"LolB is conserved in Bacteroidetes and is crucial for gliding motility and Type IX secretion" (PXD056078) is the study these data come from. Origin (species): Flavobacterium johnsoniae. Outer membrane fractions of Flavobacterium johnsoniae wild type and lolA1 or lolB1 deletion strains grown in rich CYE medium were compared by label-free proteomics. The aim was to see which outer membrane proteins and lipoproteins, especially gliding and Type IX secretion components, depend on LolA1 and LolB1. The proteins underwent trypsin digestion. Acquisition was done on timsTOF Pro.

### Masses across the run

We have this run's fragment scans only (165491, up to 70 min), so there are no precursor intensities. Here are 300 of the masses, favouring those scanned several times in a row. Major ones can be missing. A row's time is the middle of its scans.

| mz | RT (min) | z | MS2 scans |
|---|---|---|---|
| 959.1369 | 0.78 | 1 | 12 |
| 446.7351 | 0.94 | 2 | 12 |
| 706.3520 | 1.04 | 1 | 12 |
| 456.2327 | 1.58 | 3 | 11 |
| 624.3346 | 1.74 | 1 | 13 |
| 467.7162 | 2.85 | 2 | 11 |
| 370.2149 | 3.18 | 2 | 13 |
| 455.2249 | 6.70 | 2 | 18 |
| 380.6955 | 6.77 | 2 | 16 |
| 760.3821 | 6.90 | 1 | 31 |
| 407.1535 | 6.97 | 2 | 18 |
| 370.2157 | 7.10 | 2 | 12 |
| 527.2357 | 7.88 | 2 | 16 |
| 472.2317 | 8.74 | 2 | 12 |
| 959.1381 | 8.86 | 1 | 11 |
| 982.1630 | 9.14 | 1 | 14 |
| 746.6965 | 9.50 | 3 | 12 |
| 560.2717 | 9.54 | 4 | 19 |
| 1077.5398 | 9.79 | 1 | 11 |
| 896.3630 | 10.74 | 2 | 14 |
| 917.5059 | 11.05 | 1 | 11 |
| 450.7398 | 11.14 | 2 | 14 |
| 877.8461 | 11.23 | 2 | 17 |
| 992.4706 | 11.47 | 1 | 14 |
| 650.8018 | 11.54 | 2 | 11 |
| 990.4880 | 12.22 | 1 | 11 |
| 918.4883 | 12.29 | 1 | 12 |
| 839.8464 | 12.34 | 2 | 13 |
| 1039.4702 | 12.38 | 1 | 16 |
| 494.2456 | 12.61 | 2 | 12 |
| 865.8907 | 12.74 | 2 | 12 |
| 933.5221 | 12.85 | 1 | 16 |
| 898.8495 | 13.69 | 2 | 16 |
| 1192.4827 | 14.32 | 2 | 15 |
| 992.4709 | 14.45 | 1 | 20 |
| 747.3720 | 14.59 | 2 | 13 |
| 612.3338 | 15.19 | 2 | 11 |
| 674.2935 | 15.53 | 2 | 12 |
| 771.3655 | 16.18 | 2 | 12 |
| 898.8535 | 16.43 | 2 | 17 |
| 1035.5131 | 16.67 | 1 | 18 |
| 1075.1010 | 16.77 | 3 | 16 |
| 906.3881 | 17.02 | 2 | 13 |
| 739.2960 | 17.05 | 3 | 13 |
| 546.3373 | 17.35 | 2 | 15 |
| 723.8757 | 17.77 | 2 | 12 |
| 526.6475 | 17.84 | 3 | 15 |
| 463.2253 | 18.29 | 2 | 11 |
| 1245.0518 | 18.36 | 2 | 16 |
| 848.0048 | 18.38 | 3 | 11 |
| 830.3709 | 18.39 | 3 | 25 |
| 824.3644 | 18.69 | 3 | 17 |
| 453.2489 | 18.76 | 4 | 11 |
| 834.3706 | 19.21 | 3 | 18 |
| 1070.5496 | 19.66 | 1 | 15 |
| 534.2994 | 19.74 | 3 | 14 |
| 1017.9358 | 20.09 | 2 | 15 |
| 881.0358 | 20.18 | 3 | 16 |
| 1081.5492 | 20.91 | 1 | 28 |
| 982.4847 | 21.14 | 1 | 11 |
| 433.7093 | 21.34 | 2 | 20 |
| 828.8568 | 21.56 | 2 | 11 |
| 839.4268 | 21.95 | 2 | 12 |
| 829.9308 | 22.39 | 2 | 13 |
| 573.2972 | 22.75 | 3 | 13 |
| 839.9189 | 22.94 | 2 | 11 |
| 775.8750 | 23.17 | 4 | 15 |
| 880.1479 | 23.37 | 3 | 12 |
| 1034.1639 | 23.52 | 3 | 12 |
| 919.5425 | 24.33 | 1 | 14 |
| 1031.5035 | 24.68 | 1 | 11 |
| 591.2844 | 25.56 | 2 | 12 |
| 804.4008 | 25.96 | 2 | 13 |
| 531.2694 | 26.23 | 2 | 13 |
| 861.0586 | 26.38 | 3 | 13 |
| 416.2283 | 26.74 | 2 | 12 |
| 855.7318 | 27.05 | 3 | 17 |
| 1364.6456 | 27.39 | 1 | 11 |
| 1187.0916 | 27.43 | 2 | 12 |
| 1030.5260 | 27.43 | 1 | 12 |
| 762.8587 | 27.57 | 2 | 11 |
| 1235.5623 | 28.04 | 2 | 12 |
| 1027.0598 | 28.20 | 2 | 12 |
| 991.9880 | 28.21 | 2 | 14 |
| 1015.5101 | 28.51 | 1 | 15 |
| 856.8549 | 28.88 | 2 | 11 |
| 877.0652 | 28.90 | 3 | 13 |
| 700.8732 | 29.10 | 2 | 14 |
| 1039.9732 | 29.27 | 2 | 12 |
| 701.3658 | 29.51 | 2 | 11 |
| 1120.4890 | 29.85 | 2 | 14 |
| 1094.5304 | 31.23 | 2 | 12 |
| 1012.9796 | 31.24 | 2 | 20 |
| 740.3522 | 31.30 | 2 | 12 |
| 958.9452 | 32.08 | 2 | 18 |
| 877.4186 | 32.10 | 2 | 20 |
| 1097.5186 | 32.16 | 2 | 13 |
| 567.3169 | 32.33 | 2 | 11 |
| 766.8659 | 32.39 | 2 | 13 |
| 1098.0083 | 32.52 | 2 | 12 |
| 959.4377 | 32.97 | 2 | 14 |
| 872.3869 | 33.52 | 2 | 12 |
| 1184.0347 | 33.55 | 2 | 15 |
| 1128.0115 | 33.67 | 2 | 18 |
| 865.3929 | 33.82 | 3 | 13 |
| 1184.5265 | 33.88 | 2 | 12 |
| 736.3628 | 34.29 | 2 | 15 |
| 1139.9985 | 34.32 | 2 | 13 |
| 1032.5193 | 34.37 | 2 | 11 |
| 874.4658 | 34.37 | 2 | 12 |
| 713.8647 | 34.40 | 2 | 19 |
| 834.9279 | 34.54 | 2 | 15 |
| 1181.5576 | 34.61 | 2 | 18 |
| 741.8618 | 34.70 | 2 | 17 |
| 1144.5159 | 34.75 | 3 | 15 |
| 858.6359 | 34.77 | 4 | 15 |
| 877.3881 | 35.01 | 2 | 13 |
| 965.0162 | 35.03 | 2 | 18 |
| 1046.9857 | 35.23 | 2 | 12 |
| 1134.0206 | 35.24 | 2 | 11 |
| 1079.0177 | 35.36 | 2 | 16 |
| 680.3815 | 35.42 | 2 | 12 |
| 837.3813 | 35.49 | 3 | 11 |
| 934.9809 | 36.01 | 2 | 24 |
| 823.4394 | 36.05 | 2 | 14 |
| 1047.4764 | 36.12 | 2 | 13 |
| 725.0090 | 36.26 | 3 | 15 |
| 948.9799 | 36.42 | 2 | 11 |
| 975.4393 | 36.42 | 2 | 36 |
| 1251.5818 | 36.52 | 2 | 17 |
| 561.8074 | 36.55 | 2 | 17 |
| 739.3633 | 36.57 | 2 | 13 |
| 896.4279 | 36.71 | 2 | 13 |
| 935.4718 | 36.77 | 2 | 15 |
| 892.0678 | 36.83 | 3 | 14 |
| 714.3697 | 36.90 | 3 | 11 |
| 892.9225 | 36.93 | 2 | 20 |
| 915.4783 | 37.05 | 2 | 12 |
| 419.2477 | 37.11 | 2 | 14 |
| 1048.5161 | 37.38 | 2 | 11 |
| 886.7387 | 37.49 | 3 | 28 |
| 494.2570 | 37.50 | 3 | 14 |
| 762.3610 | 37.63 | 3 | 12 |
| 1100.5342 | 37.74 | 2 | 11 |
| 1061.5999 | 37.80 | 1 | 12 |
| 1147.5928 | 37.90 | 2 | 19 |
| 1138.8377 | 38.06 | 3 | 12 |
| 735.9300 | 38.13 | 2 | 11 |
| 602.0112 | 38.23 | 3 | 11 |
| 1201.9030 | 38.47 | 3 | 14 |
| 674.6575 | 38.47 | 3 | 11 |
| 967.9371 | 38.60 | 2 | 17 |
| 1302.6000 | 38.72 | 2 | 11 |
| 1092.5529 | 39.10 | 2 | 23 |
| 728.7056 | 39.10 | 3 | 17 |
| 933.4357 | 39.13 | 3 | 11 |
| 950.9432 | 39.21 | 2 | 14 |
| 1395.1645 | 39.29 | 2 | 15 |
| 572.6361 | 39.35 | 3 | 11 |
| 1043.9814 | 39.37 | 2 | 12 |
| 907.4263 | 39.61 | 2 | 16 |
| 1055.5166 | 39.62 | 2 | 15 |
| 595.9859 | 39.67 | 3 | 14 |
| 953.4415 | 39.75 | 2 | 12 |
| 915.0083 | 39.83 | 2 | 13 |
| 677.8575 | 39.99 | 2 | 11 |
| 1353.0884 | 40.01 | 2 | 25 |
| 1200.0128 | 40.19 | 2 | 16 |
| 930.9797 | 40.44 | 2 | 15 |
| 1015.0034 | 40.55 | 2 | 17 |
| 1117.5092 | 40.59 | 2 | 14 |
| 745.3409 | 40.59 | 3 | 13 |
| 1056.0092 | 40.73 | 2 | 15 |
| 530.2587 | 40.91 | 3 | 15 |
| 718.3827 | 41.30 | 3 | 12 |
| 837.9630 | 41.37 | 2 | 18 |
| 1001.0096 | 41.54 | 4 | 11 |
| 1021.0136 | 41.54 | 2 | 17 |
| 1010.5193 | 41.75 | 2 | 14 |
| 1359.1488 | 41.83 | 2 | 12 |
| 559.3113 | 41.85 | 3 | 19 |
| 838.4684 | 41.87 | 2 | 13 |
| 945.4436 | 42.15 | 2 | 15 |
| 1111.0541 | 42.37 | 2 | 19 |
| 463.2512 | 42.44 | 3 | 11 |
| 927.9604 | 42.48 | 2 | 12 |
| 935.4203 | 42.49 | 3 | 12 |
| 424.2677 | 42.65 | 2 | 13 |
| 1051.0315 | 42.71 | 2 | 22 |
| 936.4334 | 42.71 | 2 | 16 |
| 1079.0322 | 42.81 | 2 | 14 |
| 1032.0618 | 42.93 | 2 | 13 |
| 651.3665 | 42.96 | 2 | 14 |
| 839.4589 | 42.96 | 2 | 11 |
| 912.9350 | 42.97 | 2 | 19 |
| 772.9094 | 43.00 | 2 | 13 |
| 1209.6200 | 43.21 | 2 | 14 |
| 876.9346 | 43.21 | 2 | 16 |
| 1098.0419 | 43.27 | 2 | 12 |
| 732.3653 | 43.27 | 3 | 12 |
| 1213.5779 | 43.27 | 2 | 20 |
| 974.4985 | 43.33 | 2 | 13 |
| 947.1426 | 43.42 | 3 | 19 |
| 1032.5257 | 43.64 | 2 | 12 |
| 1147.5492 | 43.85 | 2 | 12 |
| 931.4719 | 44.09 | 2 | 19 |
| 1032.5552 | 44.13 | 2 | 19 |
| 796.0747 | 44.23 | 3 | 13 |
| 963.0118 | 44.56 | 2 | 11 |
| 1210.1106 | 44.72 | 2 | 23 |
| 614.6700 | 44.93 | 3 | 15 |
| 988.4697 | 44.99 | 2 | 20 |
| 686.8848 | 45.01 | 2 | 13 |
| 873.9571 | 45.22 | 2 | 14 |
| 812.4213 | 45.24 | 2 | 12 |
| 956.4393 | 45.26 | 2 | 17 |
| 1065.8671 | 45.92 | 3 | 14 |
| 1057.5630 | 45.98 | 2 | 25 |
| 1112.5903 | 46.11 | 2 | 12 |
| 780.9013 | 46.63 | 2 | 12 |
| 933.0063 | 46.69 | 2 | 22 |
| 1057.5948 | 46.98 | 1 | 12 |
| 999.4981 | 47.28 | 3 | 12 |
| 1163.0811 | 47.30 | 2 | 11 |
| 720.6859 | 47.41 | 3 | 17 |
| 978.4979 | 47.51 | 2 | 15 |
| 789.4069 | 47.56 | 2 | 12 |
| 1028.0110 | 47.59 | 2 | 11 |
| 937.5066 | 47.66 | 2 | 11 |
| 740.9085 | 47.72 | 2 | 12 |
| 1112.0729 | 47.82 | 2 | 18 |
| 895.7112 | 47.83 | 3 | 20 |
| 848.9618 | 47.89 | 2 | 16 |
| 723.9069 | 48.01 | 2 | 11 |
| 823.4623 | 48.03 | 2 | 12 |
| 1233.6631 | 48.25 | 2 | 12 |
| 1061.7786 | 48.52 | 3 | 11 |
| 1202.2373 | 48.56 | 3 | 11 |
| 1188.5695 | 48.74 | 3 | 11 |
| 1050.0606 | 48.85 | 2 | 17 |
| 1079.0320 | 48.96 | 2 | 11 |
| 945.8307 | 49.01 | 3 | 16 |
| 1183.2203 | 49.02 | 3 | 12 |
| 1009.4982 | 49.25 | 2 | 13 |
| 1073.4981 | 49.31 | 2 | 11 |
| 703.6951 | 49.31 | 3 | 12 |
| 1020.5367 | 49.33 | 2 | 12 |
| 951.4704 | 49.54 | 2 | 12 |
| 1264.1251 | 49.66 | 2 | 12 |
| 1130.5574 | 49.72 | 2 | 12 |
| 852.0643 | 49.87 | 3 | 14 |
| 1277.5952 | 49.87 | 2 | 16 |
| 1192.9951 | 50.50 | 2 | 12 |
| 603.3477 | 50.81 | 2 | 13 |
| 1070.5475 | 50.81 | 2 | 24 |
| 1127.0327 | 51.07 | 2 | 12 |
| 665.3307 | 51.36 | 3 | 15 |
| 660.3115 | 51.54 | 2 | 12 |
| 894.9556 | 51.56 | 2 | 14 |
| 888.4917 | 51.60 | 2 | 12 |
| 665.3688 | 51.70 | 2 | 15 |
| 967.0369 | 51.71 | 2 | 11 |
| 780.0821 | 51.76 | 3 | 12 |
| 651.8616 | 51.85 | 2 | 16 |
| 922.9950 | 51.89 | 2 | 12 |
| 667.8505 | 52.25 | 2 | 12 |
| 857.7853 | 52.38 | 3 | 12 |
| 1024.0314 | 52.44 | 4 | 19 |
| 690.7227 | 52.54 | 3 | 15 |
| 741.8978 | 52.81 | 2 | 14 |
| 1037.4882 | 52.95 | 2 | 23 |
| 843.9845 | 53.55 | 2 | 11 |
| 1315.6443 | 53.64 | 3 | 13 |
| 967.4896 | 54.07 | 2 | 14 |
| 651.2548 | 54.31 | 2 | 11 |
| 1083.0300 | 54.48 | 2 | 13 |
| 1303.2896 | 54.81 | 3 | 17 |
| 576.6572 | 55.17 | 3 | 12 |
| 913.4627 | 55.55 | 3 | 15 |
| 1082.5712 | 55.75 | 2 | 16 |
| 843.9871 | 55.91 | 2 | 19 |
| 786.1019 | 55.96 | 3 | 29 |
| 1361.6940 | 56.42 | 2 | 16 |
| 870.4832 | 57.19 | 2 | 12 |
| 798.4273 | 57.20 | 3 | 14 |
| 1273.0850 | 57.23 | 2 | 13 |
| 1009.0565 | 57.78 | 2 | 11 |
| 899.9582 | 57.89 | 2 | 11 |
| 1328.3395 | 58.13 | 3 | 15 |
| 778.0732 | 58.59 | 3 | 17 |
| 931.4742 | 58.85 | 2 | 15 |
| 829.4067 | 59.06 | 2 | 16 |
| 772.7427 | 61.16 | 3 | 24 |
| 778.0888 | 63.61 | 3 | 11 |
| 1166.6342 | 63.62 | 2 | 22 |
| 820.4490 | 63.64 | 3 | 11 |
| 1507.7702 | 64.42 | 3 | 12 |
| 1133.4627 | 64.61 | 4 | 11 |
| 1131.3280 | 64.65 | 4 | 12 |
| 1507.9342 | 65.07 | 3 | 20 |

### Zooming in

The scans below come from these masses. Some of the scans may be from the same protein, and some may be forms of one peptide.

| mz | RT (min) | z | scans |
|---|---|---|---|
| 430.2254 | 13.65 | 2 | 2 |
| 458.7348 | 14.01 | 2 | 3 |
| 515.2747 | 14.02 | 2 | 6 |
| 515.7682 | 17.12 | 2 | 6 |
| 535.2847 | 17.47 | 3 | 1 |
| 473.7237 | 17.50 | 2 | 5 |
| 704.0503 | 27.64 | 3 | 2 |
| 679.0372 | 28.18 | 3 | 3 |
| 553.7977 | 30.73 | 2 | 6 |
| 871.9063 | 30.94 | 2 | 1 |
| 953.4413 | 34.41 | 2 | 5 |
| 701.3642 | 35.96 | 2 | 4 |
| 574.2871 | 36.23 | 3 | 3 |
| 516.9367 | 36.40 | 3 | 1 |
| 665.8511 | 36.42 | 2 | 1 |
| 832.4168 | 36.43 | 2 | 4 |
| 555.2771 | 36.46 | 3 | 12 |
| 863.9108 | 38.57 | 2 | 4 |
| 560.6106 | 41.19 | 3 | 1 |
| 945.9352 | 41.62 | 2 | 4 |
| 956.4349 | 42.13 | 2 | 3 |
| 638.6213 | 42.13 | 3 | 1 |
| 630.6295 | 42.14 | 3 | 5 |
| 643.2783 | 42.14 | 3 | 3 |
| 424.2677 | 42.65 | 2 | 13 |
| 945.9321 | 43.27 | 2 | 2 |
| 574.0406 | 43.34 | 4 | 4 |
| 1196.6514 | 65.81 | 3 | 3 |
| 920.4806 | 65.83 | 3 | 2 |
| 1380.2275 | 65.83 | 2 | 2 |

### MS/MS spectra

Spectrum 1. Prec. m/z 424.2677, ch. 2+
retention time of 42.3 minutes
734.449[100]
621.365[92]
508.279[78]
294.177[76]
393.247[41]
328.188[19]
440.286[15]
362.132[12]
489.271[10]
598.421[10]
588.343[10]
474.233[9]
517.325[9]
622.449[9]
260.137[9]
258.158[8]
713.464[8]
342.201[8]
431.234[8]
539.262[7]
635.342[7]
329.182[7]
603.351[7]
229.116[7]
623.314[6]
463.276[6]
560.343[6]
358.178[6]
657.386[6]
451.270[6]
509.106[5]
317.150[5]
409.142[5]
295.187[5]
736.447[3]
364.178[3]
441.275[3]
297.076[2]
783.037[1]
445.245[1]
Proposed peptides:
1. IIIDVFK | 0.99
From: L-glutamate gamma-semialdehyde dehydrogenase (SAMN05444388_101152, A0A1M5FX64)
Assigned peaks: 328.188 [int IDV] | 342.201 [int IID] | 393.247 [y3+] | 441.275 [int IIDV] | 508.279 [y4+] | 603.351 [y5-H2O+] | 621.365 [y5+] | 734.449 [y6+]

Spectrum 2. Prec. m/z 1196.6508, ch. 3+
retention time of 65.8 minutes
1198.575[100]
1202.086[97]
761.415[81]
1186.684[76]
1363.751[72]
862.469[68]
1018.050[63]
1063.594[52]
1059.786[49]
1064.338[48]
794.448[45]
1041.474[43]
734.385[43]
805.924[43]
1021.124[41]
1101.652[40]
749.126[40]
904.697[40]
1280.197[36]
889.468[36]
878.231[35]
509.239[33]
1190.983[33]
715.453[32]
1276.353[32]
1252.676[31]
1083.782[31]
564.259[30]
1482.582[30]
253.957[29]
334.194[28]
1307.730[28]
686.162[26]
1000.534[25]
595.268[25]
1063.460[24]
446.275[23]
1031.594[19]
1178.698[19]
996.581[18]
Proposed peptides:
1. IIIDVFKEAGVPDGVINVVFGDALMITDTVLASR | 0.60
From: L-glutamate gamma-semialdehyde dehydrogenase (SAMN05444388_101152, A0A1M5FX64), if the peptide is right
Assigned peaks: 446.275 [y4+] | 761.415 [y7+] | 862.469 [y8+] | 1018.050 [y19++] | 1063.594 [b20++] | 1190.983 [prec-NH3+++] | 1280.197 [y25++] | 1363.751 [b26++]

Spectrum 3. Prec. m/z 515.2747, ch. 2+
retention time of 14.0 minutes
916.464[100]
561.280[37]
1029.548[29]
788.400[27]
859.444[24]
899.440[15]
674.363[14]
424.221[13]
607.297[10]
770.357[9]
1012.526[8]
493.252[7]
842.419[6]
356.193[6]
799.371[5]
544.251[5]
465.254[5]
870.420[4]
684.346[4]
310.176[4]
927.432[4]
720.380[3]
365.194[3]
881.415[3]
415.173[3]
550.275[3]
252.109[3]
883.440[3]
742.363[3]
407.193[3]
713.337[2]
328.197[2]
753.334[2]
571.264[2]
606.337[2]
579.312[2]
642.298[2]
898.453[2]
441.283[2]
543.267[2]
Proposed peptides:
1. IGANIHNYK | 0.99
From: L-glutamate gamma-semialdehyde dehydrogenase (SAMN05444388_101152, A0A1M5FX64)
Assigned peaks: 252.109 [int HN] | 310.176 [y2+] | 328.197 [a4+] | 356.193 [b4+] | 365.194 [int NIH] | 407.193 [y3-NH3+] | 415.173 [int HNY] | 424.221 [y3+] | 543.267 [y4-H2O+] | 544.251 [y4-NH3+] | 561.280 [y4+] | 606.337 [b6+] | 674.363 [y5+] | 720.380 [b7+] | 788.400 [y6+] | 842.419 [y7-NH3+] | 859.444 [y7+] | 883.440 [b8+] | 899.440 [y8-NH3+] | 916.464 [y8+] | 1029.548 [prec+]

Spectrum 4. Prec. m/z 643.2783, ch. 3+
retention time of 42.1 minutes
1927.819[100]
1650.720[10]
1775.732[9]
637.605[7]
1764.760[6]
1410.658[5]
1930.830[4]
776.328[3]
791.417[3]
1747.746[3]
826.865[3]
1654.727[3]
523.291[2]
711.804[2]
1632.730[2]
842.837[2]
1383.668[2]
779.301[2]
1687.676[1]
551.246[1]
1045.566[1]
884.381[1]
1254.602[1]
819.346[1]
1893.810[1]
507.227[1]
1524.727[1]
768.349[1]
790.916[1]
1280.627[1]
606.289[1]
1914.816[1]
Proposed peptides:
1. YNVEFMTQIYNDQPK, carrying a calcium ion in place of two protons (+37.947 Da) at an undetermined site | 0.40
From: L-glutamate gamma-semialdehyde dehydrogenase (SAMN05444388_101152, A0A1M5FX64), if the peptide is right
Assigned peaks: 637.605 [prec-NH3+++] | 711.804 [y11++] | 776.328 [y12++] | 1632.730 [y13-H2O+] | 1650.720 [y13+] | 1747.746 [y14-NH3+] | 1764.760 [y14+] | 1927.819 [prec+]

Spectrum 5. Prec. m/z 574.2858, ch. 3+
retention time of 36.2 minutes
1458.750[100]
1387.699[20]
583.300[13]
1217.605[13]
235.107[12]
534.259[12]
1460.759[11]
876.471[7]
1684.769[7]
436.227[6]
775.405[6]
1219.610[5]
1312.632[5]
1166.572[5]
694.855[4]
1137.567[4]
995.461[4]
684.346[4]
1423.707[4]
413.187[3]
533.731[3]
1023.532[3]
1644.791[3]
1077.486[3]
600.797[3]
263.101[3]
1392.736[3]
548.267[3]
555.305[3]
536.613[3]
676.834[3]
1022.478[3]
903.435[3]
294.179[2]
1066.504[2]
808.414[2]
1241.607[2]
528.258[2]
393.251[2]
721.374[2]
Proposed peptides:
1. DFAGIH[Carbamidomethyl]FTGSTHVFK | 0.75
From: L-glutamate gamma-semialdehyde dehydrogenase (SAMN05444388_101152, A0A1M5FX64), if the peptide is right
Assigned peaks: 235.107 [a2+] | 263.101 [b2+] | 294.179 [y2+] | 393.251 [y3+] | 436.227 [int AGIH[Carbamidomethyl]] | 600.797 [y10-NH3++] | 721.374 [y13-NH3++] | 775.405 [y7+] | 876.471 [y8+] | 1023.532 [y9+] | 1217.605 [y10+] | 1387.699 [y12+] | 1458.750 [y13+]

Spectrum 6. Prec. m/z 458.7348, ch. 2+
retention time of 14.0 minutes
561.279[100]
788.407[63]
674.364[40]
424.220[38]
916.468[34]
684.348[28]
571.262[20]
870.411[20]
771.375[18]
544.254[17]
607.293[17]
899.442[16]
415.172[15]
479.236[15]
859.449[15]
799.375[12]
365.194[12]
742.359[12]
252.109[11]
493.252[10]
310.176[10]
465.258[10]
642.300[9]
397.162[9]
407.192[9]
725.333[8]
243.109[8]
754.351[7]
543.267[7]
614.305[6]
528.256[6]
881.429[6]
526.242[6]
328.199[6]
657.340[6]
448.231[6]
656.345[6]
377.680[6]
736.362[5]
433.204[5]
Compared with scan 3, the neutral mass is about 113.08 Da lighter. Shared peaks include that scan's y2+, y3+, y4+, y5+, y6+ and y7+. Moved by the same mass: scan 3's b4+ to 243.109 (b3+ here), b6+ to 493.252 (b5+ here), b7+ to 607.293 (b6+ here).
Proposed peptides:
1. GANIHNYK | 0.99
From: L-glutamate gamma-semialdehyde dehydrogenase (SAMN05444388_101152, A0A1M5FX64)
Assigned peaks: 243.109 [b3+] | 252.109 [int HN] | 310.176 [y2+] | 365.194 [int NIH] | 407.192 [y3-NH3+] | 415.172 [int HNY] | 424.220 [y3+] | 465.258 [a5+] | 479.236 [int NIHN] | 493.252 [b5+] | 528.256 [int IHNY] | 543.267 [y4-H2O+] | 544.254 [y4-NH3+] | 561.279 [y4+] | 607.293 [b6+] | 657.340 [y5-NH3+] | 674.364 [y5+] | 771.375 [y6-NH3+] | 788.407 [y6+] | 859.449 [y7+] | 916.468 [prec+]

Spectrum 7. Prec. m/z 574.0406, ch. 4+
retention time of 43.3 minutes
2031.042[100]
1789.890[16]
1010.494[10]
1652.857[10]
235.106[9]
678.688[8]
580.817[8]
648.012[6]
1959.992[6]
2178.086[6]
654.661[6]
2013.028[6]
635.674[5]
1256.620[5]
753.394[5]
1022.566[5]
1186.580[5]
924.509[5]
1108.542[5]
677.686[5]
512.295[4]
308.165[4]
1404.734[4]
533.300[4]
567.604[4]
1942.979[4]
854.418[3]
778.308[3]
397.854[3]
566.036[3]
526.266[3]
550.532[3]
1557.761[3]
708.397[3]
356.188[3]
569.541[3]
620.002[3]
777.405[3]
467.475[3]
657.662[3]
Proposed peptides:
1. DFAGIHFTGSTHVFKDIWSK | 0.90
From: L-glutamate gamma-semialdehyde dehydrogenase (SAMN05444388_101152, A0A1M5FX64)
Assigned peaks: 235.106 [a2+] | 512.295 [int HVFK] | 533.300 [y4+] | 569.541 [prec-H2O++++] | 677.686 [y18+++] | 753.394 [y13++] | 1022.566 [y8+] | 1404.734 [y12+] | 1652.857 [y14+] | 1789.890 [y15+] | 1942.979 [y17-NH3+] | 1959.992 [y17+] | 2013.028 [y18-H2O+] | 2031.042 [y18+] | 2178.086 [y19+]

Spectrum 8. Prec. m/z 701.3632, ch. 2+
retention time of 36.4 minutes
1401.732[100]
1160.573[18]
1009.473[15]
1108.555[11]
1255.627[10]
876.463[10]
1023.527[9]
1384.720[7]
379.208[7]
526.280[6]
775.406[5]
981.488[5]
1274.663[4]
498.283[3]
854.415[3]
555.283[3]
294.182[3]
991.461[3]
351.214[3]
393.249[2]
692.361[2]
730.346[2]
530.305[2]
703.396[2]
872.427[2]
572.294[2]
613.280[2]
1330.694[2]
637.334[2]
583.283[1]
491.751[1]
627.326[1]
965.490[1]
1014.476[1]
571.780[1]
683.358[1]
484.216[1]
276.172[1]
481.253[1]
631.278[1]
Proposed peptides:
1. AGIHFTGSTHVFK | 0.99
From: L-glutamate gamma-semialdehyde dehydrogenase (SAMN05444388_101152, A0A1M5FX64)
Assigned peaks: 276.172 [y2-H2O+] | 294.182 [y2+] | 351.214 [a4+] | 379.208 [b4+] | 393.249 [y3+] | 498.283 [a5+] | 526.280 [b5+] | 530.305 [y4+] | 571.780 [y10-H2O++] | 572.294 [y10-NH3++] | 627.326 [b6+] | 637.334 [y11++] | 692.361 [prec-H2O++] | 775.406 [y7+] | 854.415 [b9-H2O+] | 872.427 [b9+] | 876.463 [y8+] | 981.488 [a10+] | 991.461 [b10-H2O+] | 1009.473 [b10+] | 1023.527 [y9+] | 1108.555 [b11+] | 1160.573 [y10+] | 1255.627 [b12+] | 1330.694 [y12+] | 1401.732 [prec+]

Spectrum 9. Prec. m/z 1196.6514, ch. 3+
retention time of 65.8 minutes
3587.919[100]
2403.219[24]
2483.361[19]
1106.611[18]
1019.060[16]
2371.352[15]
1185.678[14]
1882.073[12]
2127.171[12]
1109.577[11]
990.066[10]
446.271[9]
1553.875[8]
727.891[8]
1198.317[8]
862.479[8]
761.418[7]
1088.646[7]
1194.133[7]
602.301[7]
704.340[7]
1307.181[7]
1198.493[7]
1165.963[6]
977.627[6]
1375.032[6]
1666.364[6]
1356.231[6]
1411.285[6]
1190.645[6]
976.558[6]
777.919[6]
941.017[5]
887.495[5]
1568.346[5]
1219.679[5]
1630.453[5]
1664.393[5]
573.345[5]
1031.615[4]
Proposed peptides:
1. IIIDVFKEAGVPDGVINVVFGDALMITDTVLASR | 0.90
From: L-glutamate gamma-semialdehyde dehydrogenase (SAMN05444388_101152, A0A1M5FX64)
Assigned peaks: 446.271 [y4+] | 727.891 [b14++] | 761.418 [y7+] | 862.479 [y8+] | 990.066 [b19++] | 1185.678 [b11+] | 1190.645 [prec-H2O+++] | 1219.679 [y11+] | 1307.181 [b25++] | 1553.875 [b15+] | 2403.219 [y23+] | 3587.919 [prec+]

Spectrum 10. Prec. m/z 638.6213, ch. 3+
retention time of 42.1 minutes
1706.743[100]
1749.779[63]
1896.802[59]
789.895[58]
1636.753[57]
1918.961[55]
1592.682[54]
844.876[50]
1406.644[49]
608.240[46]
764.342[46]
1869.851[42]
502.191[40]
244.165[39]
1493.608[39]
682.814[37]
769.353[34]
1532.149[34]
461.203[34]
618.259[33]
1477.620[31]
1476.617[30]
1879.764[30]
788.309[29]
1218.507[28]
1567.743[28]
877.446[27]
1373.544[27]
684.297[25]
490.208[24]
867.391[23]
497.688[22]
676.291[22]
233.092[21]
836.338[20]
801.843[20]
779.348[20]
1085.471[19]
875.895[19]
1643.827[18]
Proposed peptides:
1. YNVEFMTQIYNDQPK and an aluminium ion in place of three protons (+23.958 Da), position not fixed by the fragments | 0.30
From: L-glutamate gamma-semialdehyde dehydrogenase (SAMN05444388_101152, A0A1M5FX64), if the peptide is right
Assigned peaks: 244.165 [y2+] | 788.309 [y6+] | 867.391 [y14-NH3++] | 875.895 [y14++] | 1636.753 [y13+]

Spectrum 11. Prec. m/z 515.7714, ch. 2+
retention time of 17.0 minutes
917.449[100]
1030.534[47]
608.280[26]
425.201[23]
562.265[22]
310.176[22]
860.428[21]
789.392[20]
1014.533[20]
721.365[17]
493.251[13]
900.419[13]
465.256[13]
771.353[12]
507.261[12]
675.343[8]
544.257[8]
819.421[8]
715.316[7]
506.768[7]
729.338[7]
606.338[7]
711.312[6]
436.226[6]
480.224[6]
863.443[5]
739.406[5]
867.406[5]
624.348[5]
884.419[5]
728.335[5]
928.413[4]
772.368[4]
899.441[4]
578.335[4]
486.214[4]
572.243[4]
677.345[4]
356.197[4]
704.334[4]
Against scan 3, this peptide measures about 0.99 Da heavier. The peaks in common include that scan's b4+, b6+ and y2+. Shifted by that mass: that scan's b7+ to 721.365, b8+ to 884.419, y4+ to 562.265, y5+ to 675.343, y6+ to 789.392.
Proposed peptides:
1. IGANIHN[Deamidated]YK | 0.99
From: L-glutamate gamma-semialdehyde dehydrogenase (SAMN05444388_101152, A0A1M5FX64)
Assigned peaks: 310.176 [y2+] | 356.197 [b4+] | 425.201 [y3+] | 480.224 [int NIHN[Deamidated]] | 506.768 [prec-H2O++] | 507.261 [prec-NH3++] | 562.265 [y4+] | 606.338 [b6+] | 675.343 [y5+] | 704.334 [b7-NH3+] | 721.365 [b7+] | 772.368 [y6-NH3+] | 789.392 [y6+] | 860.428 [y7+] | 867.406 [b8-NH3+] | 884.419 [b8+] | 900.419 [y8-NH3+] | 917.449 [y8+] | 1030.534 [prec+]

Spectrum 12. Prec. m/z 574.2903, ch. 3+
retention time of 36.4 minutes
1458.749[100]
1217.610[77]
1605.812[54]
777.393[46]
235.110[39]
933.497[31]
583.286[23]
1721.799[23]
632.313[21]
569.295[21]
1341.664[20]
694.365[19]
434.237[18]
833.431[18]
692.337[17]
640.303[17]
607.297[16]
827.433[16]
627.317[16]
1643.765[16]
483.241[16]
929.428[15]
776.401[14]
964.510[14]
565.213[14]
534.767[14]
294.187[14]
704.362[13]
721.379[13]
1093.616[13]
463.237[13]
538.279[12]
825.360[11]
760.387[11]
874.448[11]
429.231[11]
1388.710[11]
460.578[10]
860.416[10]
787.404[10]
Proposed peptides:
1. DFAGIHFTGSTH[Carbamidomethyl]VFK | 0.30
From: L-glutamate gamma-semialdehyde dehydrogenase (SAMN05444388_101152, A0A1M5FX64), if the peptide is right
Assigned peaks: 235.110 [a2+] | 294.187 [y2+] | 694.365 [y12++] | 721.379 [y13-NH3++] | 933.497 [y8+] | 1217.610 [y10+] | 1458.749 [y13+] | 1605.812 [y14+]

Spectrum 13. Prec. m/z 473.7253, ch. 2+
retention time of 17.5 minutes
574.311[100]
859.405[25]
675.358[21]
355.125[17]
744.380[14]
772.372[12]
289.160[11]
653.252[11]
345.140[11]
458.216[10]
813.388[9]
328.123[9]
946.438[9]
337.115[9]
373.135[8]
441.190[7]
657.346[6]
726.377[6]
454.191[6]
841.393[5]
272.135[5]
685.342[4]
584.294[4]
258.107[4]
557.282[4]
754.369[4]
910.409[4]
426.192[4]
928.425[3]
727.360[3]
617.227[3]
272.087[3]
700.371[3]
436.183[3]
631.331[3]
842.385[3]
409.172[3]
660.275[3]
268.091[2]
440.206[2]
Proposed peptides:
1. SDS[Dehydrated]TVWNR | 0.65
2. SDST[Dehydrated]VWNR | 0.25
Too few site-determining ions to place the modification firmly.
From: L-glutamate gamma-semialdehyde dehydrogenase (SAMN05444388_101152, A0A1M5FX64)
Assigned peaks (best match): 272.087 [b3+] | 272.135 [y2-NH3+] | 289.160 [y2+] | 345.140 [a4+] | 355.125 [b4-H2O+] | 373.135 [b4+] | 454.191 [b5-H2O+] | 458.216 [y3-NH3+] | 557.282 [y4-NH3+] | 574.311 [y4+] | 657.346 [y5-H2O+] | 675.358 [y5+] | 726.377 [y6-H2O+] | 727.360 [y6-NH3+] | 744.380 [y6+] | 841.393 [y7-H2O+] | 842.385 [y7-NH3+] | 859.405 [y7+] | 946.438 [prec+]

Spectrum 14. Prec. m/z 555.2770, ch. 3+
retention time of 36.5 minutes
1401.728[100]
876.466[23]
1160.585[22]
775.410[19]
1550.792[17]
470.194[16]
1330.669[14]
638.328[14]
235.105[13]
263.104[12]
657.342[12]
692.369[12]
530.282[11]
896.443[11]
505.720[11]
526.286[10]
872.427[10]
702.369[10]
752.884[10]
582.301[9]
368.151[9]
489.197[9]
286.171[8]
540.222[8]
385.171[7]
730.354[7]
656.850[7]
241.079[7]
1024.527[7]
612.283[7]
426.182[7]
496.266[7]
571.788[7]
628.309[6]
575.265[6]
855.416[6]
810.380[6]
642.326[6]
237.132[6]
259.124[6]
Against scan 8, the neutral mass is about 262.10 Da heavier. Shared peaks include scan 8's y7+, y8+ and y10+.
Proposed peptides:
1. DFAGIHFTGSTHVFK | 0.90
From: L-glutamate gamma-semialdehyde dehydrogenase (SAMN05444388_101152, A0A1M5FX64)
Assigned peaks: 235.105 [a2+] | 263.104 [b2+] | 571.788 [y10-H2O++] | 656.850 [y12-H2O++] | 657.342 [y12-NH3++] | 692.369 [y13-H2O++] | 775.410 [y7+] | 876.466 [y8+] | 1160.585 [y10+] | 1401.728 [y13+]

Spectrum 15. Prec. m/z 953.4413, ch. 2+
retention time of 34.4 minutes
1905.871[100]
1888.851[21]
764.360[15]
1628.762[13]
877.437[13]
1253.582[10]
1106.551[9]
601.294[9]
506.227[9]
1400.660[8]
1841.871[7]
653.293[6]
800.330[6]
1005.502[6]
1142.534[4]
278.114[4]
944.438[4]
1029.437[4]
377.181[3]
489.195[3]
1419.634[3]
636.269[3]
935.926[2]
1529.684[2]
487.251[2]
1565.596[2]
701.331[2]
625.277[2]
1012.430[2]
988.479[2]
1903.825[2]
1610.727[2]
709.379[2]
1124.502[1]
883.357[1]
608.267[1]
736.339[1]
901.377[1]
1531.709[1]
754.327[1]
Proposed peptides:
1. YNVEFM[Oxidation]TQIYNDQPK | 0.99
From: L-glutamate gamma-semialdehyde dehydrogenase (SAMN05444388_101152, A0A1M5FX64)
Assigned peaks: 278.114 [b2+] | 377.181 [b3+] | 487.251 [y4+] | 489.195 [b4-NH3+] | 506.227 [b4+] | 601.294 [y5+] | 636.269 [b5-NH3+] | 653.293 [b5+] | 764.360 [y6+] | 800.330 [b6+] | 877.437 [y7+] | 883.357 [b7-H2O+] | 901.377 [b7+] | 944.438 [prec-H2O++] | 988.479 [y8-NH3+] | 1005.502 [y8+] | 1029.437 [b8+] | 1106.551 [y9+] | 1124.502 [b9-H2O+] | 1142.534 [b9+] | 1253.582 [y10+] | 1400.660 [y11+] | 1419.634 [b11+] | 1529.684 [y12+] | 1628.762 [y13+] | 1905.871 [prec+]

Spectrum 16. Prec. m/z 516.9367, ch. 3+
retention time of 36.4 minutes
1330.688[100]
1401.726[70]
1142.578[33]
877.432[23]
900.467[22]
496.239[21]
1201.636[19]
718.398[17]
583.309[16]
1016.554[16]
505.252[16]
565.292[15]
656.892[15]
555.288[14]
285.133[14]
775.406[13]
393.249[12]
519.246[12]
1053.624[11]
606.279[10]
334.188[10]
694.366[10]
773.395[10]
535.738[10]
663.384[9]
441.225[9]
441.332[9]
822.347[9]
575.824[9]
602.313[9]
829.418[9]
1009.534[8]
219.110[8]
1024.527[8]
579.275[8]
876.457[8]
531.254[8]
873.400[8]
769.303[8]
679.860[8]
Against scan 14, this peptide measures about 115.02 Da lighter. Shared peaks include scan 14's y7+, y8+ and y13+.
Proposed peptides:
1. FAGIHFTGSTHVFK | 0.80
From: L-glutamate gamma-semialdehyde dehydrogenase (SAMN05444388_101152, A0A1M5FX64), if the peptide is right
Assigned peaks: 219.110 [b2+] | 285.133 [int HF] | 393.249 [y3+] | 775.406 [y7+] | 876.457 [y8+] | 1142.578 [y10-H2O+] | 1330.688 [y12+] | 1401.726 [y13+]

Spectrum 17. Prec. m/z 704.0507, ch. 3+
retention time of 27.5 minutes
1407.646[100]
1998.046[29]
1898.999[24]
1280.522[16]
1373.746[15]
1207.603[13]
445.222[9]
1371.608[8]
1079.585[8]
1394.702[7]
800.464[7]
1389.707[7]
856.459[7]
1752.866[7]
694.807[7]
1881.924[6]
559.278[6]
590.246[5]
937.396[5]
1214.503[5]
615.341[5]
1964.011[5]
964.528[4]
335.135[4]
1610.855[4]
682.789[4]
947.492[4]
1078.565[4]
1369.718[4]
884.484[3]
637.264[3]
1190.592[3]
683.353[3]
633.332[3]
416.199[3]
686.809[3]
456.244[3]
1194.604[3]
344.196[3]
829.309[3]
Proposed peptides:
1. IVGETGGK[Carbamidomethyl]DFIIAHPSANVK | 0.15
2. IVGETGGKDFIIAH[Carbamidomethyl]PSANVK | 0.15
Too few site-determining ions to place the modification firmly.
From: L-glutamate gamma-semialdehyde dehydrogenase (SAMN05444388_101152, A0A1M5FX64), if the peptide is right
Assigned peaks (best match): 615.341 [y6+] | 633.332 [y18+++] | 856.459 [y16++] | 1610.855 [y15+] | 1964.011 [b19+]

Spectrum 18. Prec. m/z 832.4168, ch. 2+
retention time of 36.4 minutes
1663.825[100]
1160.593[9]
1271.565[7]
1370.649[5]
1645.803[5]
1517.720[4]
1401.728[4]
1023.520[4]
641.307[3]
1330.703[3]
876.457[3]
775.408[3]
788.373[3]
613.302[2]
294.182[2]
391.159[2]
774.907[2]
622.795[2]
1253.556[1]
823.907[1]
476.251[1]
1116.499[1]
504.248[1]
Same neutral mass as scan 14, at another charge and at about the same time. Recurring here: that scan's y7+, y8+, y10+ and y13+.
Proposed peptides:
1. DFAGIHFTGSTHVFK | 0.99
From: L-glutamate gamma-semialdehyde dehydrogenase (SAMN05444388_101152, A0A1M5FX64)
Assigned peaks: 294.182 [y2+] | 391.159 [b4+] | 476.251 [a5+] | 504.248 [b5+] | 641.307 [b6+] | 774.907 [y14++] | 775.408 [y7+] | 788.373 [b7+] | 823.907 [prec-NH3++] | 876.457 [y8+] | 1023.520 [y9+] | 1116.499 [b11-H2O+] | 1160.593 [y10+] | 1253.556 [b12-H2O+] | 1271.565 [b12+] | 1330.703 [y12+] | 1370.649 [b13+] | 1401.728 [y13+] | 1517.720 [b14+] | 1663.825 [prec+]

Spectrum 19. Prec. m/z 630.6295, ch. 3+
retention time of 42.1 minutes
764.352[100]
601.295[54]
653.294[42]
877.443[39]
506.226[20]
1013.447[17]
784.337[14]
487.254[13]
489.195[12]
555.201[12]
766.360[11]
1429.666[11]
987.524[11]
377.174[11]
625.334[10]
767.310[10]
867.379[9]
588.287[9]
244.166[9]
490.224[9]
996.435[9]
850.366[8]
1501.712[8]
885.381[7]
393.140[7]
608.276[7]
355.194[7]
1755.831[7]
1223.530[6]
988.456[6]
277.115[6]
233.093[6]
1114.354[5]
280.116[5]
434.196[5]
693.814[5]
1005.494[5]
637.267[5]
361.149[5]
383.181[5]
Relative to scan 15, this peptide measures about 16.00 Da lighter. Recurring here: that scan's b4+, b5+, y4+, y5+, y6+, y7+ and y8+. Moved by the same mass: scan 15's b6+ to 784.337, b7+ to 885.381, b8+ to 1013.447.
Proposed peptides:
1. YNVEFMTQIYNDQPK | 0.99
From: L-glutamate gamma-semialdehyde dehydrogenase (SAMN05444388_101152, A0A1M5FX64)
Assigned peaks: 244.166 [y2+] | 355.194 [y3-NH3+] | 393.140 [int YND] | 487.254 [y4+] | 489.195 [b4-NH3+] | 506.226 [b4+] | 601.295 [y5+] | 653.294 [b5+] | 764.352 [y6+] | 767.310 [b6-NH3+] | 784.337 [b6+] | 867.379 [b7-H2O+] | 877.443 [y7+] | 885.381 [b7+] | 1005.494 [y8+] | 1013.447 [b8+]

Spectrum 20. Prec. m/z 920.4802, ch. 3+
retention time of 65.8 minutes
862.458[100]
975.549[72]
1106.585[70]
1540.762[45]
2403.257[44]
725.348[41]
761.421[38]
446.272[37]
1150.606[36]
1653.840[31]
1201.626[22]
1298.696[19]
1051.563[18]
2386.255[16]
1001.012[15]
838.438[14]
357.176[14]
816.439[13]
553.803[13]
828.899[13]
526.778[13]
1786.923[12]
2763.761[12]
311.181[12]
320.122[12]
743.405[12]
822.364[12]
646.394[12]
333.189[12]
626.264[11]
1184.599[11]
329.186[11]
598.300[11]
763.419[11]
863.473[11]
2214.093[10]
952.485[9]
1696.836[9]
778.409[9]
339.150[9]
Compared with scan 9, the neutral mass is about 828.51 Da lighter. Shared peaks include scan 9's y4+, y7+ and y23+. Moved by the same mass: that scan's b15+ to 725.348 (b8+ here).
Proposed peptides:
1. EAGVPDGVINVVFGDALMITDTVLASR | 0.98
From: L-glutamate gamma-semialdehyde dehydrogenase (SAMN05444388_101152, A0A1M5FX64)
Assigned peaks: 320.122 [int FGD] | 333.189 [y3+] | 357.176 [b4+] | 446.272 [y4+] | 553.803 [y10++] | 646.394 [y6+] | 725.348 [b8+] | 743.405 [y7-H2O+] | 761.421 [y7+] | 838.438 [b9+] | 862.458 [y8+] | 952.485 [b10+] | 975.549 [y9+] | 1106.585 [y10+] | 1150.606 [b12+] | 1540.762 [b16+] | 1653.840 [b17+] | 2386.255 [y23-NH3+] | 2403.257 [y23+]

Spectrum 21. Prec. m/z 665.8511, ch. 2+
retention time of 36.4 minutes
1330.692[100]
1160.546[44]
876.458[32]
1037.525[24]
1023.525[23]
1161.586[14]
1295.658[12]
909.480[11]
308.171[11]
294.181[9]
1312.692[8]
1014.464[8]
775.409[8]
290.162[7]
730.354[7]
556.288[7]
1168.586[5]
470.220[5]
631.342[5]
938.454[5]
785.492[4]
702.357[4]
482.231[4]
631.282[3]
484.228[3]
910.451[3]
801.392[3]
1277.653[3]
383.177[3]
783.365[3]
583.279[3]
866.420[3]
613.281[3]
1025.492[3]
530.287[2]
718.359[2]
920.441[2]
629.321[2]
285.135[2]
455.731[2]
Compared with scan 8, the neutral mass is about 71.02 Da lighter. Shared peaks include that scan's y2+, y7+, y8+ and y9+. Moved by the same mass: scan 8's b6+ to 556.288 (b5+ here), b9+ to 801.392 (b8+ here), b10+ to 938.454 (b9+ here), b11+ to 1037.525 (b10+ here).
Proposed peptides:
1. GIHFTGSTHVFK | 0.99
From: L-glutamate gamma-semialdehyde dehydrogenase (SAMN05444388_101152, A0A1M5FX64)
Assigned peaks: 290.162 [b3-H2O+] | 294.181 [y2+] | 308.171 [b3+] | 556.288 [b5+] | 775.409 [y7+] | 801.392 [b8+] | 876.458 [y8+] | 910.451 [a9+] | 920.441 [b9-H2O+] | 938.454 [b9+] | 1023.525 [y9+] | 1037.525 [b10+] | 1330.692 [prec+]

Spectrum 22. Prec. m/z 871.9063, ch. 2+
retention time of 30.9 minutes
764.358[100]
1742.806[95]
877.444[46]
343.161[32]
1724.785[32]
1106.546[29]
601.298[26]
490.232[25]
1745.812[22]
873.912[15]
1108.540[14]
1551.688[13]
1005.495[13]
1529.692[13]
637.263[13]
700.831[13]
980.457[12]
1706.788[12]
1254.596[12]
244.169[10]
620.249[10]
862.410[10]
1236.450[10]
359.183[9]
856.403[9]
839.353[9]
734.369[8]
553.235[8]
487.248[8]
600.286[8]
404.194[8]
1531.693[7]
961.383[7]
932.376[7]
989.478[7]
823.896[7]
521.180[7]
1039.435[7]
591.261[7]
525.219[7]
Relative to scan 15, this peptide measures about 163.07 Da lighter. Shared peaks include scan 15's y4+, y5+, y6+, y7+, y8+, y9+ and y12+. Shifted by that mass: scan 15's b4+ to 343.161 (b3+ here), b5+ to 490.232 (b4+ here), b6+ to 637.263 (b5+ here).
Proposed peptides:
1. NVEFM[Oxidation]TQIYNDQPK | 0.99
From: L-glutamate gamma-semialdehyde dehydrogenase (SAMN05444388_101152, A0A1M5FX64)
Assigned peaks: 244.169 [y2+] | 343.161 [b3+] | 487.248 [y4+] | 490.232 [b4+] | 601.298 [y5+] | 620.249 [b5-NH3+] | 637.263 [b5+] | 700.831 [y11++] | 764.358 [y6+] | 877.444 [y7+] | 1005.495 [y8+] | 1106.546 [y9+] | 1529.692 [y12+] | 1742.806 [prec+]

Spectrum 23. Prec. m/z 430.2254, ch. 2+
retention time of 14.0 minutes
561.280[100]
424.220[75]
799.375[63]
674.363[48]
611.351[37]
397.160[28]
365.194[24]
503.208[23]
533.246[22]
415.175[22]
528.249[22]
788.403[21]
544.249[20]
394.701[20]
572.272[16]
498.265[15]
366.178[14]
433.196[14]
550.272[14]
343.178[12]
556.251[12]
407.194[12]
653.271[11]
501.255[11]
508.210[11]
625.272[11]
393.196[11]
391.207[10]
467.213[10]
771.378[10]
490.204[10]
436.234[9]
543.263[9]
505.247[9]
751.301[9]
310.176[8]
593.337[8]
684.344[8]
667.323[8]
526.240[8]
Against scan 6, the neutral mass is about 57.02 Da lighter. Recurring here: that scan's y2+, y3+, y4+, y5+ and y6+. Shifted by that mass: scan 6's b5+ to 436.234 (b4+ here), b6+ to 550.272 (b5+ here).
Proposed peptides:
1. ANIHNYK | 0.99
From: L-glutamate gamma-semialdehyde dehydrogenase (SAMN05444388_101152, A0A1M5FX64)
Assigned peaks: 310.176 [y2+] | 365.194 [int NIH] | 394.701 [y6++] | 407.194 [y3-NH3+] | 415.175 [int HNY] | 424.220 [y3+] | 436.234 [b4+] | 533.246 [b5-NH3+] | 544.249 [y4-NH3+] | 550.272 [b5+] | 561.280 [y4+] | 674.363 [y5+] | 771.378 [y6-NH3+] | 788.403 [y6+]

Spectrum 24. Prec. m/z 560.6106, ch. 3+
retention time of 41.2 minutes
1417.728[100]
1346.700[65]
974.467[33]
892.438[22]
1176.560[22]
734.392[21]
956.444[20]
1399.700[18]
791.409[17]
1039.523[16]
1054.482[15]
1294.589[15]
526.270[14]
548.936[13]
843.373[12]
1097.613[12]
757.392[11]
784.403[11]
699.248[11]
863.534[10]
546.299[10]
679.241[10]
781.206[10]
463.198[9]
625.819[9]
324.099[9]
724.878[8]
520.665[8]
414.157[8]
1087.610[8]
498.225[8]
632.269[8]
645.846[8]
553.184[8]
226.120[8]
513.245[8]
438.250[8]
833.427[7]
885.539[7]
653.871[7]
Relative to scan 18, the neutral mass is about 15.99 Da heavier. Shifted by that mass: scan 18's y7+ to 791.409, y8+ to 892.438, y9+ to 1039.523, y10+ to 1176.560, y12+ to 1346.700.
Proposed peptides:
1. DFAGIHFTGSTH[Oxidation]VFK | 0.70
From: L-glutamate gamma-semialdehyde dehydrogenase (SAMN05444388_101152, A0A1M5FX64), if the peptide is right
Assigned peaks: 546.299 [y4+] | 734.392 [y6+] | 791.409 [y7+] | 892.438 [y8+] | 1039.523 [y9+] | 1176.560 [y10+] | 1346.700 [y12+] | 1399.700 [y13-H2O+] | 1417.728 [y13+]

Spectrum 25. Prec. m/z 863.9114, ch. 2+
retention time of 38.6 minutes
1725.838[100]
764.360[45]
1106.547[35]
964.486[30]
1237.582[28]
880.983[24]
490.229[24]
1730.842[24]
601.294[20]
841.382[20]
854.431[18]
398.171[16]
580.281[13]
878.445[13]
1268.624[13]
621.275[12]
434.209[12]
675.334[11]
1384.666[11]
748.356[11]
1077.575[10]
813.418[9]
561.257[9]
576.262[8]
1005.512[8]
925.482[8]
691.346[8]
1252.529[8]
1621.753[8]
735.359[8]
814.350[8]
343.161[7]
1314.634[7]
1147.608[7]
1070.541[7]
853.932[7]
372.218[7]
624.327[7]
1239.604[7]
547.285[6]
Compared with scan 22, the neutral mass is about 15.99 Da lighter. Recurring here: that scan's b3+, b4+, y5+, y6+, y8+ and y9+. Moved by the same mass: that scan's b5+ to 621.275.
Proposed peptides:
1. NVEFMTQIYNDQPK | 0.99
From: L-glutamate gamma-semialdehyde dehydrogenase (SAMN05444388_101152, A0A1M5FX64)
Assigned peaks: 343.161 [b3+] | 372.218 [y3+] | 490.229 [b4+] | 601.294 [y5+] | 621.275 [b5+] | 748.356 [y12-H2O++] | 764.360 [y6+] | 1005.512 [y8+] | 1106.547 [y9+] | 1237.582 [y10+] | 1384.666 [y11+]

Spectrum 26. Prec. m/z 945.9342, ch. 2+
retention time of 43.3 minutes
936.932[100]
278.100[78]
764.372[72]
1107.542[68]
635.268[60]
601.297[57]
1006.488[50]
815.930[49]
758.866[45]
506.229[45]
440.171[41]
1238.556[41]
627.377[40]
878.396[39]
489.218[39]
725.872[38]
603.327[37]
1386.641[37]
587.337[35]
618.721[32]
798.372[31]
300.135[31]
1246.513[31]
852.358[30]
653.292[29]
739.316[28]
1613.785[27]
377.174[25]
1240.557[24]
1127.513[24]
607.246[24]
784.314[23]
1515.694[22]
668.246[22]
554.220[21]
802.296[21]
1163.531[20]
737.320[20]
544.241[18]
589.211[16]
Relative to scan 19, the neutral mass is about 0.99 Da heavier. Shared peaks include scan 19's b4+, b5+ and y5+. Moved by the same mass: that scan's y8+ to 1006.488.
Proposed peptides:
1. YNVEFMTQ[Deamidated]IYNDQPK | 0.85
From: L-glutamate gamma-semialdehyde dehydrogenase (SAMN05444388_101152, A0A1M5FX64)
Assigned peaks: 506.229 [b4+] | 601.297 [y5+] | 653.292 [b5+] | 764.372 [y6+] | 798.372 [y13-H2O++] | 936.932 [prec-H2O++] | 1006.488 [y8+] | 1107.542 [y9+] | 1127.513 [b9+] | 1238.556 [y10+]

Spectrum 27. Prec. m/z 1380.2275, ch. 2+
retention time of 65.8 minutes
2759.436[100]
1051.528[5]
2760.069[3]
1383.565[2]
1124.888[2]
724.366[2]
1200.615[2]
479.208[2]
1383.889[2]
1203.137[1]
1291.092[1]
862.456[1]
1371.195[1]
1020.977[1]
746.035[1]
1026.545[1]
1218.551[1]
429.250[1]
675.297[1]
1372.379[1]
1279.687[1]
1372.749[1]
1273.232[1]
Proposed peptides:
1. EAGVPDGVINVVFGDALMITDTVLASR | 0.60
From: L-glutamate gamma-semialdehyde dehydrogenase (SAMN05444388_101152, A0A1M5FX64), if the peptide is right
Assigned peaks: 429.250 [y4-NH3+] | 862.456 [y8+] | 1051.528 [b11+] | 1279.687 [b13-H2O+] | 1371.195 [prec-H2O++] | 2759.436 [prec+]

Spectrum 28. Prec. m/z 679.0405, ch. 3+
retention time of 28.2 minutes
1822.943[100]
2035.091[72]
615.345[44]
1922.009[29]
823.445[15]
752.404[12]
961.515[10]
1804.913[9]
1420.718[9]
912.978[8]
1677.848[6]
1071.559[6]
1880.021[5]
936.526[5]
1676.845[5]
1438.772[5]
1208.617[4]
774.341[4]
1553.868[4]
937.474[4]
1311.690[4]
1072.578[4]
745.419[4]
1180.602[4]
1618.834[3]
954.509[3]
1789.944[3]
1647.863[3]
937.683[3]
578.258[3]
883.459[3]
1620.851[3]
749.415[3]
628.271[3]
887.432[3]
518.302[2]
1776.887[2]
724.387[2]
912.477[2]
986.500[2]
Proposed peptides:
1. IVGET[Dehydrated]GGKDFIIAHPSANVK | 0.55
2. IVGE[Dehydrated]TGGKDFIIAHPSANVK | 0.30
Too few site-determining ions to place the modification firmly.
From: L-glutamate gamma-semialdehyde dehydrogenase (SAMN05444388_101152, A0A1M5FX64)
Assigned peaks (best match): 518.302 [y5+] | 615.345 [y6+] | 724.387 [b8+] | 752.404 [y7+] | 823.445 [y8+] | 883.459 [y17++] | 936.526 [y9+] | 961.515 [y19++] | 986.500 [b10+] | 1311.690 [y12+] | 1553.868 [y15+] | 1789.944 [b18+] | 1804.913 [y18-H2O+] | 1822.943 [y18+] | 1922.009 [y19+] | 2035.091 [prec+]

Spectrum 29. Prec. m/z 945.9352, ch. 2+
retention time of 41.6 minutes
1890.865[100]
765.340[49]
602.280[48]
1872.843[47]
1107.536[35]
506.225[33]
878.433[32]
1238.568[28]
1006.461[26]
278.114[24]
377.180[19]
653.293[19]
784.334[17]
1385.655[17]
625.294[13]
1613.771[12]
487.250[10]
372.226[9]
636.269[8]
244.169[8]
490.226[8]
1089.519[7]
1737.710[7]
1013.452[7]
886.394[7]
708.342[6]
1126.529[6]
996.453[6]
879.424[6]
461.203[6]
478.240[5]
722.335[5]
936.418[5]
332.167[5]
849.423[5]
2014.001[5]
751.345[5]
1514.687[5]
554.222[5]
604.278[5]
The same precursor as scan 26, but 2 min earlier. A modification may sit on another residue here, which would move the fragments between the two sites. The peaks in common include that scan's b4+, b5+, y9+ and y10+.
Proposed peptides:
1. YNVEFMTQIYN[Deamidated]DQPK | 0.99
From: L-glutamate gamma-semialdehyde dehydrogenase (SAMN05444388_101152, A0A1M5FX64)
Assigned peaks: 244.169 [y2+] | 278.114 [b2+] | 372.226 [y3+] | 377.180 [b3+] | 487.250 [y4+] | 506.225 [b4+] | 602.280 [y5+] | 636.269 [b5-NH3+] | 653.293 [b5+] | 765.340 [y6+] | 784.334 [b6+] | 878.433 [y7+] | 1013.452 [b8+] | 1089.519 [y9-H2O+] | 1107.536 [y9+] | 1126.529 [b9+] | 1238.568 [y10+] | 1385.655 [y11+] | 1514.687 [y12+] | 1613.771 [y13+] | 1890.865 [prec+]

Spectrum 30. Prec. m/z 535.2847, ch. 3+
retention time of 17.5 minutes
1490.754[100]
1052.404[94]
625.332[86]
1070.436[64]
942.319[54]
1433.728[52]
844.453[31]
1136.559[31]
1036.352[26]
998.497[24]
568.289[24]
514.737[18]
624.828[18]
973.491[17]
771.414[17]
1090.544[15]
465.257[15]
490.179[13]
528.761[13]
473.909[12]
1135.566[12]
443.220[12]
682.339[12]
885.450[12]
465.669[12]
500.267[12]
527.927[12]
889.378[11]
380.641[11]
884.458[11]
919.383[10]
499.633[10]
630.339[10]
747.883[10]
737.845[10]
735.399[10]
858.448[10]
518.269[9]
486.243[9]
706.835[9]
Against scan 3, the neutral mass is about 574.30 Da heavier. Shifted by that mass: scan 3's y2+ to 884.458 (y6+ here), y3+ to 998.497 (y7+ here), y4+ to 1135.566 (y8+ here), y7+ to 1433.728 (y11+ here), y8+ to 1490.754 (y12+ here).
Proposed peptides:
1. IGANIHNYK[Carbamidomethyl]TYPR | 0.70
From: L-glutamate gamma-semialdehyde dehydrogenase (SAMN05444388_101152, A0A1M5FX64), if the peptide is right
Assigned peaks: 518.269 [y4-H2O+] | 568.289 [y8++] | 624.828 [y9++] | 884.458 [y6+] | 998.497 [y7+] | 1135.566 [y8+] | 1433.728 [y11+] | 1490.754 [y12+]

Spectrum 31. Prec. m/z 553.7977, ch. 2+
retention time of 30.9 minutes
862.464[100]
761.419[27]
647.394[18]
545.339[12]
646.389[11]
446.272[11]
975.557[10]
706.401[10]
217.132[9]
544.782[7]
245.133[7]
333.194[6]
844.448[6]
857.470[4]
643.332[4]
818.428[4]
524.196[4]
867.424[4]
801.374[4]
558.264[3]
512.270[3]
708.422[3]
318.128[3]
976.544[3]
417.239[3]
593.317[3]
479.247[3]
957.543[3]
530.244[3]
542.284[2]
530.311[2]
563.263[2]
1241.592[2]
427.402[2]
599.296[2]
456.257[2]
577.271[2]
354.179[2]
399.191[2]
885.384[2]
Relative to scan 20, this peptide measures about 1652.84 Da lighter. Shared peaks include scan 20's y3+, y4+, y6+, y7+, y8+ and y9+.
Proposed peptides:
1. MITDTVLASR | 0.99
From: L-glutamate gamma-semialdehyde dehydrogenase (SAMN05444388_101152, A0A1M5FX64)
Assigned peaks: 245.133 [b2+] | 318.128 [int TDT] | 333.194 [y3+] | 446.272 [y4+] | 545.339 [y5+] | 646.389 [y6+] | 761.419 [y7+] | 844.448 [y8-H2O+] | 862.464 [y8+] | 957.543 [y9-H2O+] | 975.557 [y9+]

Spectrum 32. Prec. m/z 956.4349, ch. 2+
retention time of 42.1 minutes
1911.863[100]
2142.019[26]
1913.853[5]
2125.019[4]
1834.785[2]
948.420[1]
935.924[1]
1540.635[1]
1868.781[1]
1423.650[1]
Proposed peptides:
1. YNVEFMTQIYNDQPK with a sodium ion in place of a proton (+21.982 Da) (unlocalised) | 0.30
From: L-glutamate gamma-semialdehyde dehydrogenase (SAMN05444388_101152, A0A1M5FX64), if the peptide is right
Assigned peaks: 1540.635 [b12+] | 1911.863 [prec+]

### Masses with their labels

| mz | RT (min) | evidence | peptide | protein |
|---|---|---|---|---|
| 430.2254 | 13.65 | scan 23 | ANIHNYK | L-glutamate gamma-semialdehyde dehydrogenase (A0A1M5FX64) |
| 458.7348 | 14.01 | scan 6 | GANIHNYK | L-glutamate gamma-semialdehyde dehydrogenase (A0A1M5FX64) |
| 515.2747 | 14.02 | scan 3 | IGANIHNYK | L-glutamate gamma-semialdehyde dehydrogenase (A0A1M5FX64) |
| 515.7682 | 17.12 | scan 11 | IGANIHN[Deamidated]YK | L-glutamate gamma-semialdehyde dehydrogenase (A0A1M5FX64) |
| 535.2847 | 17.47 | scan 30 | IGANIHNYK[Carbamidomethyl]TYPR (uncertain) | L-glutamate gamma-semialdehyde dehydrogenase (A0A1M5FX64), if the peptide is right |
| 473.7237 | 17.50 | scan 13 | SDS[Dehydrated]TVWNR (site uncertain) | L-glutamate gamma-semialdehyde dehydrogenase (A0A1M5FX64) |
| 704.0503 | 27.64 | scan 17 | IVGETGGK[Carbamidomethyl]DFIIAHPSANVK (only a guess) | L-glutamate gamma-semialdehyde dehydrogenase (A0A1M5FX64), if the peptide is right |
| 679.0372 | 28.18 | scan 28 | IVGET[Dehydrated]GGKDFIIAHPSANVK (site uncertain) | L-glutamate gamma-semialdehyde dehydrogenase (A0A1M5FX64) |
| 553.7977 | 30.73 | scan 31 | MITDTVLASR | L-glutamate gamma-semialdehyde dehydrogenase (A0A1M5FX64) |
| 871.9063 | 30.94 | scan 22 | NVEFM[Oxidation]TQIYNDQPK | L-glutamate gamma-semialdehyde dehydrogenase (A0A1M5FX64) |
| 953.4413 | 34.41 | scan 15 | YNVEFM[Oxidation]TQIYNDQPK | L-glutamate gamma-semialdehyde dehydrogenase (A0A1M5FX64) |
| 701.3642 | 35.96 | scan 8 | AGIHFTGSTHVFK | L-glutamate gamma-semialdehyde dehydrogenase (A0A1M5FX64) |
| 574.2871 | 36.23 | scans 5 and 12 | DFAGIH[Carbamidomethyl]FTGSTHVFK (uncertain) | L-glutamate gamma-semialdehyde dehydrogenase (A0A1M5FX64), if the peptide is right |
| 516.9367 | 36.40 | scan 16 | FAGIHFTGSTHVFK (uncertain) | L-glutamate gamma-semialdehyde dehydrogenase (A0A1M5FX64), if the peptide is right |
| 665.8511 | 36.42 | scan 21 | GIHFTGSTHVFK | L-glutamate gamma-semialdehyde dehydrogenase (A0A1M5FX64) |
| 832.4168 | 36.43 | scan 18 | DFAGIHFTGSTHVFK | L-glutamate gamma-semialdehyde dehydrogenase (A0A1M5FX64) |
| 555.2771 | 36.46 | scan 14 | DFAGIHFTGSTHVFK | L-glutamate gamma-semialdehyde dehydrogenase (A0A1M5FX64) |
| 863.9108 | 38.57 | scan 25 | NVEFMTQIYNDQPK | L-glutamate gamma-semialdehyde dehydrogenase (A0A1M5FX64) |
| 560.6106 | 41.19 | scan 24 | DFAGIHFTGSTH[Oxidation]VFK (uncertain) | L-glutamate gamma-semialdehyde dehydrogenase (A0A1M5FX64), if the peptide is right |
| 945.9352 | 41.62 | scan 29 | YNVEFMTQIYN[Deamidated]DQPK | L-glutamate gamma-semialdehyde dehydrogenase (A0A1M5FX64) |
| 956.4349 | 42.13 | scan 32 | YNVEFMTQIYNDQPK, carrying a sodium ion in place of a proton (+21.982 Da) at an undetermined site (only a guess) | L-glutamate gamma-semialdehyde dehydrogenase (A0A1M5FX64), if the peptide is right |
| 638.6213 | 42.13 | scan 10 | YNVEFMTQIYNDQPK with an aluminium ion in place of three protons (+23.958 Da); the site is not settled (only a guess) | L-glutamate gamma-semialdehyde dehydrogenase (A0A1M5FX64), if the peptide is right |
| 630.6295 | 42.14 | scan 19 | YNVEFMTQIYNDQPK | L-glutamate gamma-semialdehyde dehydrogenase (A0A1M5FX64) |
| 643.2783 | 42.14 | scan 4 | YNVEFMTQIYNDQPK with a calcium ion in place of two protons (+37.947 Da); the site is not settled (only a guess) | L-glutamate gamma-semialdehyde dehydrogenase (A0A1M5FX64), if the peptide is right |
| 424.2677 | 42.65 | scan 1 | IIIDVFK | L-glutamate gamma-semialdehyde dehydrogenase (A0A1M5FX64) |
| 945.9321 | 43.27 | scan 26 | YNVEFMTQ[Deamidated]IYNDQPK | L-glutamate gamma-semialdehyde dehydrogenase (A0A1M5FX64) |
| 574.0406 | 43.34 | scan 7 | DFAGIHFTGSTHVFKDIWSK | L-glutamate gamma-semialdehyde dehydrogenase (A0A1M5FX64) |
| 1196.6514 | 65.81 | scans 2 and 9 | IIIDVFKEAGVPDGVINVVFGDALMITDTVLASR | L-glutamate gamma-semialdehyde dehydrogenase (A0A1M5FX64) |
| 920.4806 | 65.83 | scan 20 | EAGVPDGVINVVFGDALMITDTVLASR | L-glutamate gamma-semialdehyde dehydrogenase (A0A1M5FX64) |
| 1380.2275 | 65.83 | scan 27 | EAGVPDGVINVVFGDALMITDTVLASR (uncertain) | L-glutamate gamma-semialdehyde dehydrogenase (A0A1M5FX64), if the peptide is right |

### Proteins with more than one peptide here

- Scans 1, 3, 6, 7, 8, 9, 11, 13, 14, 15, 18, 19, 20, 21, 22, 23, 25, 26, 28, 29 and 31: 15 peptides of L-glutamate gamma-semialdehyde dehydrogenase (SAMN05444388_101152, A0A1M5FX64). These scans cover residues 151-173, 223-285 and 290-309 of its 541 residues. Scans 2, 4, 5, 10, 12, 16, 17, 24, 27, 30 and 32 may belong here too.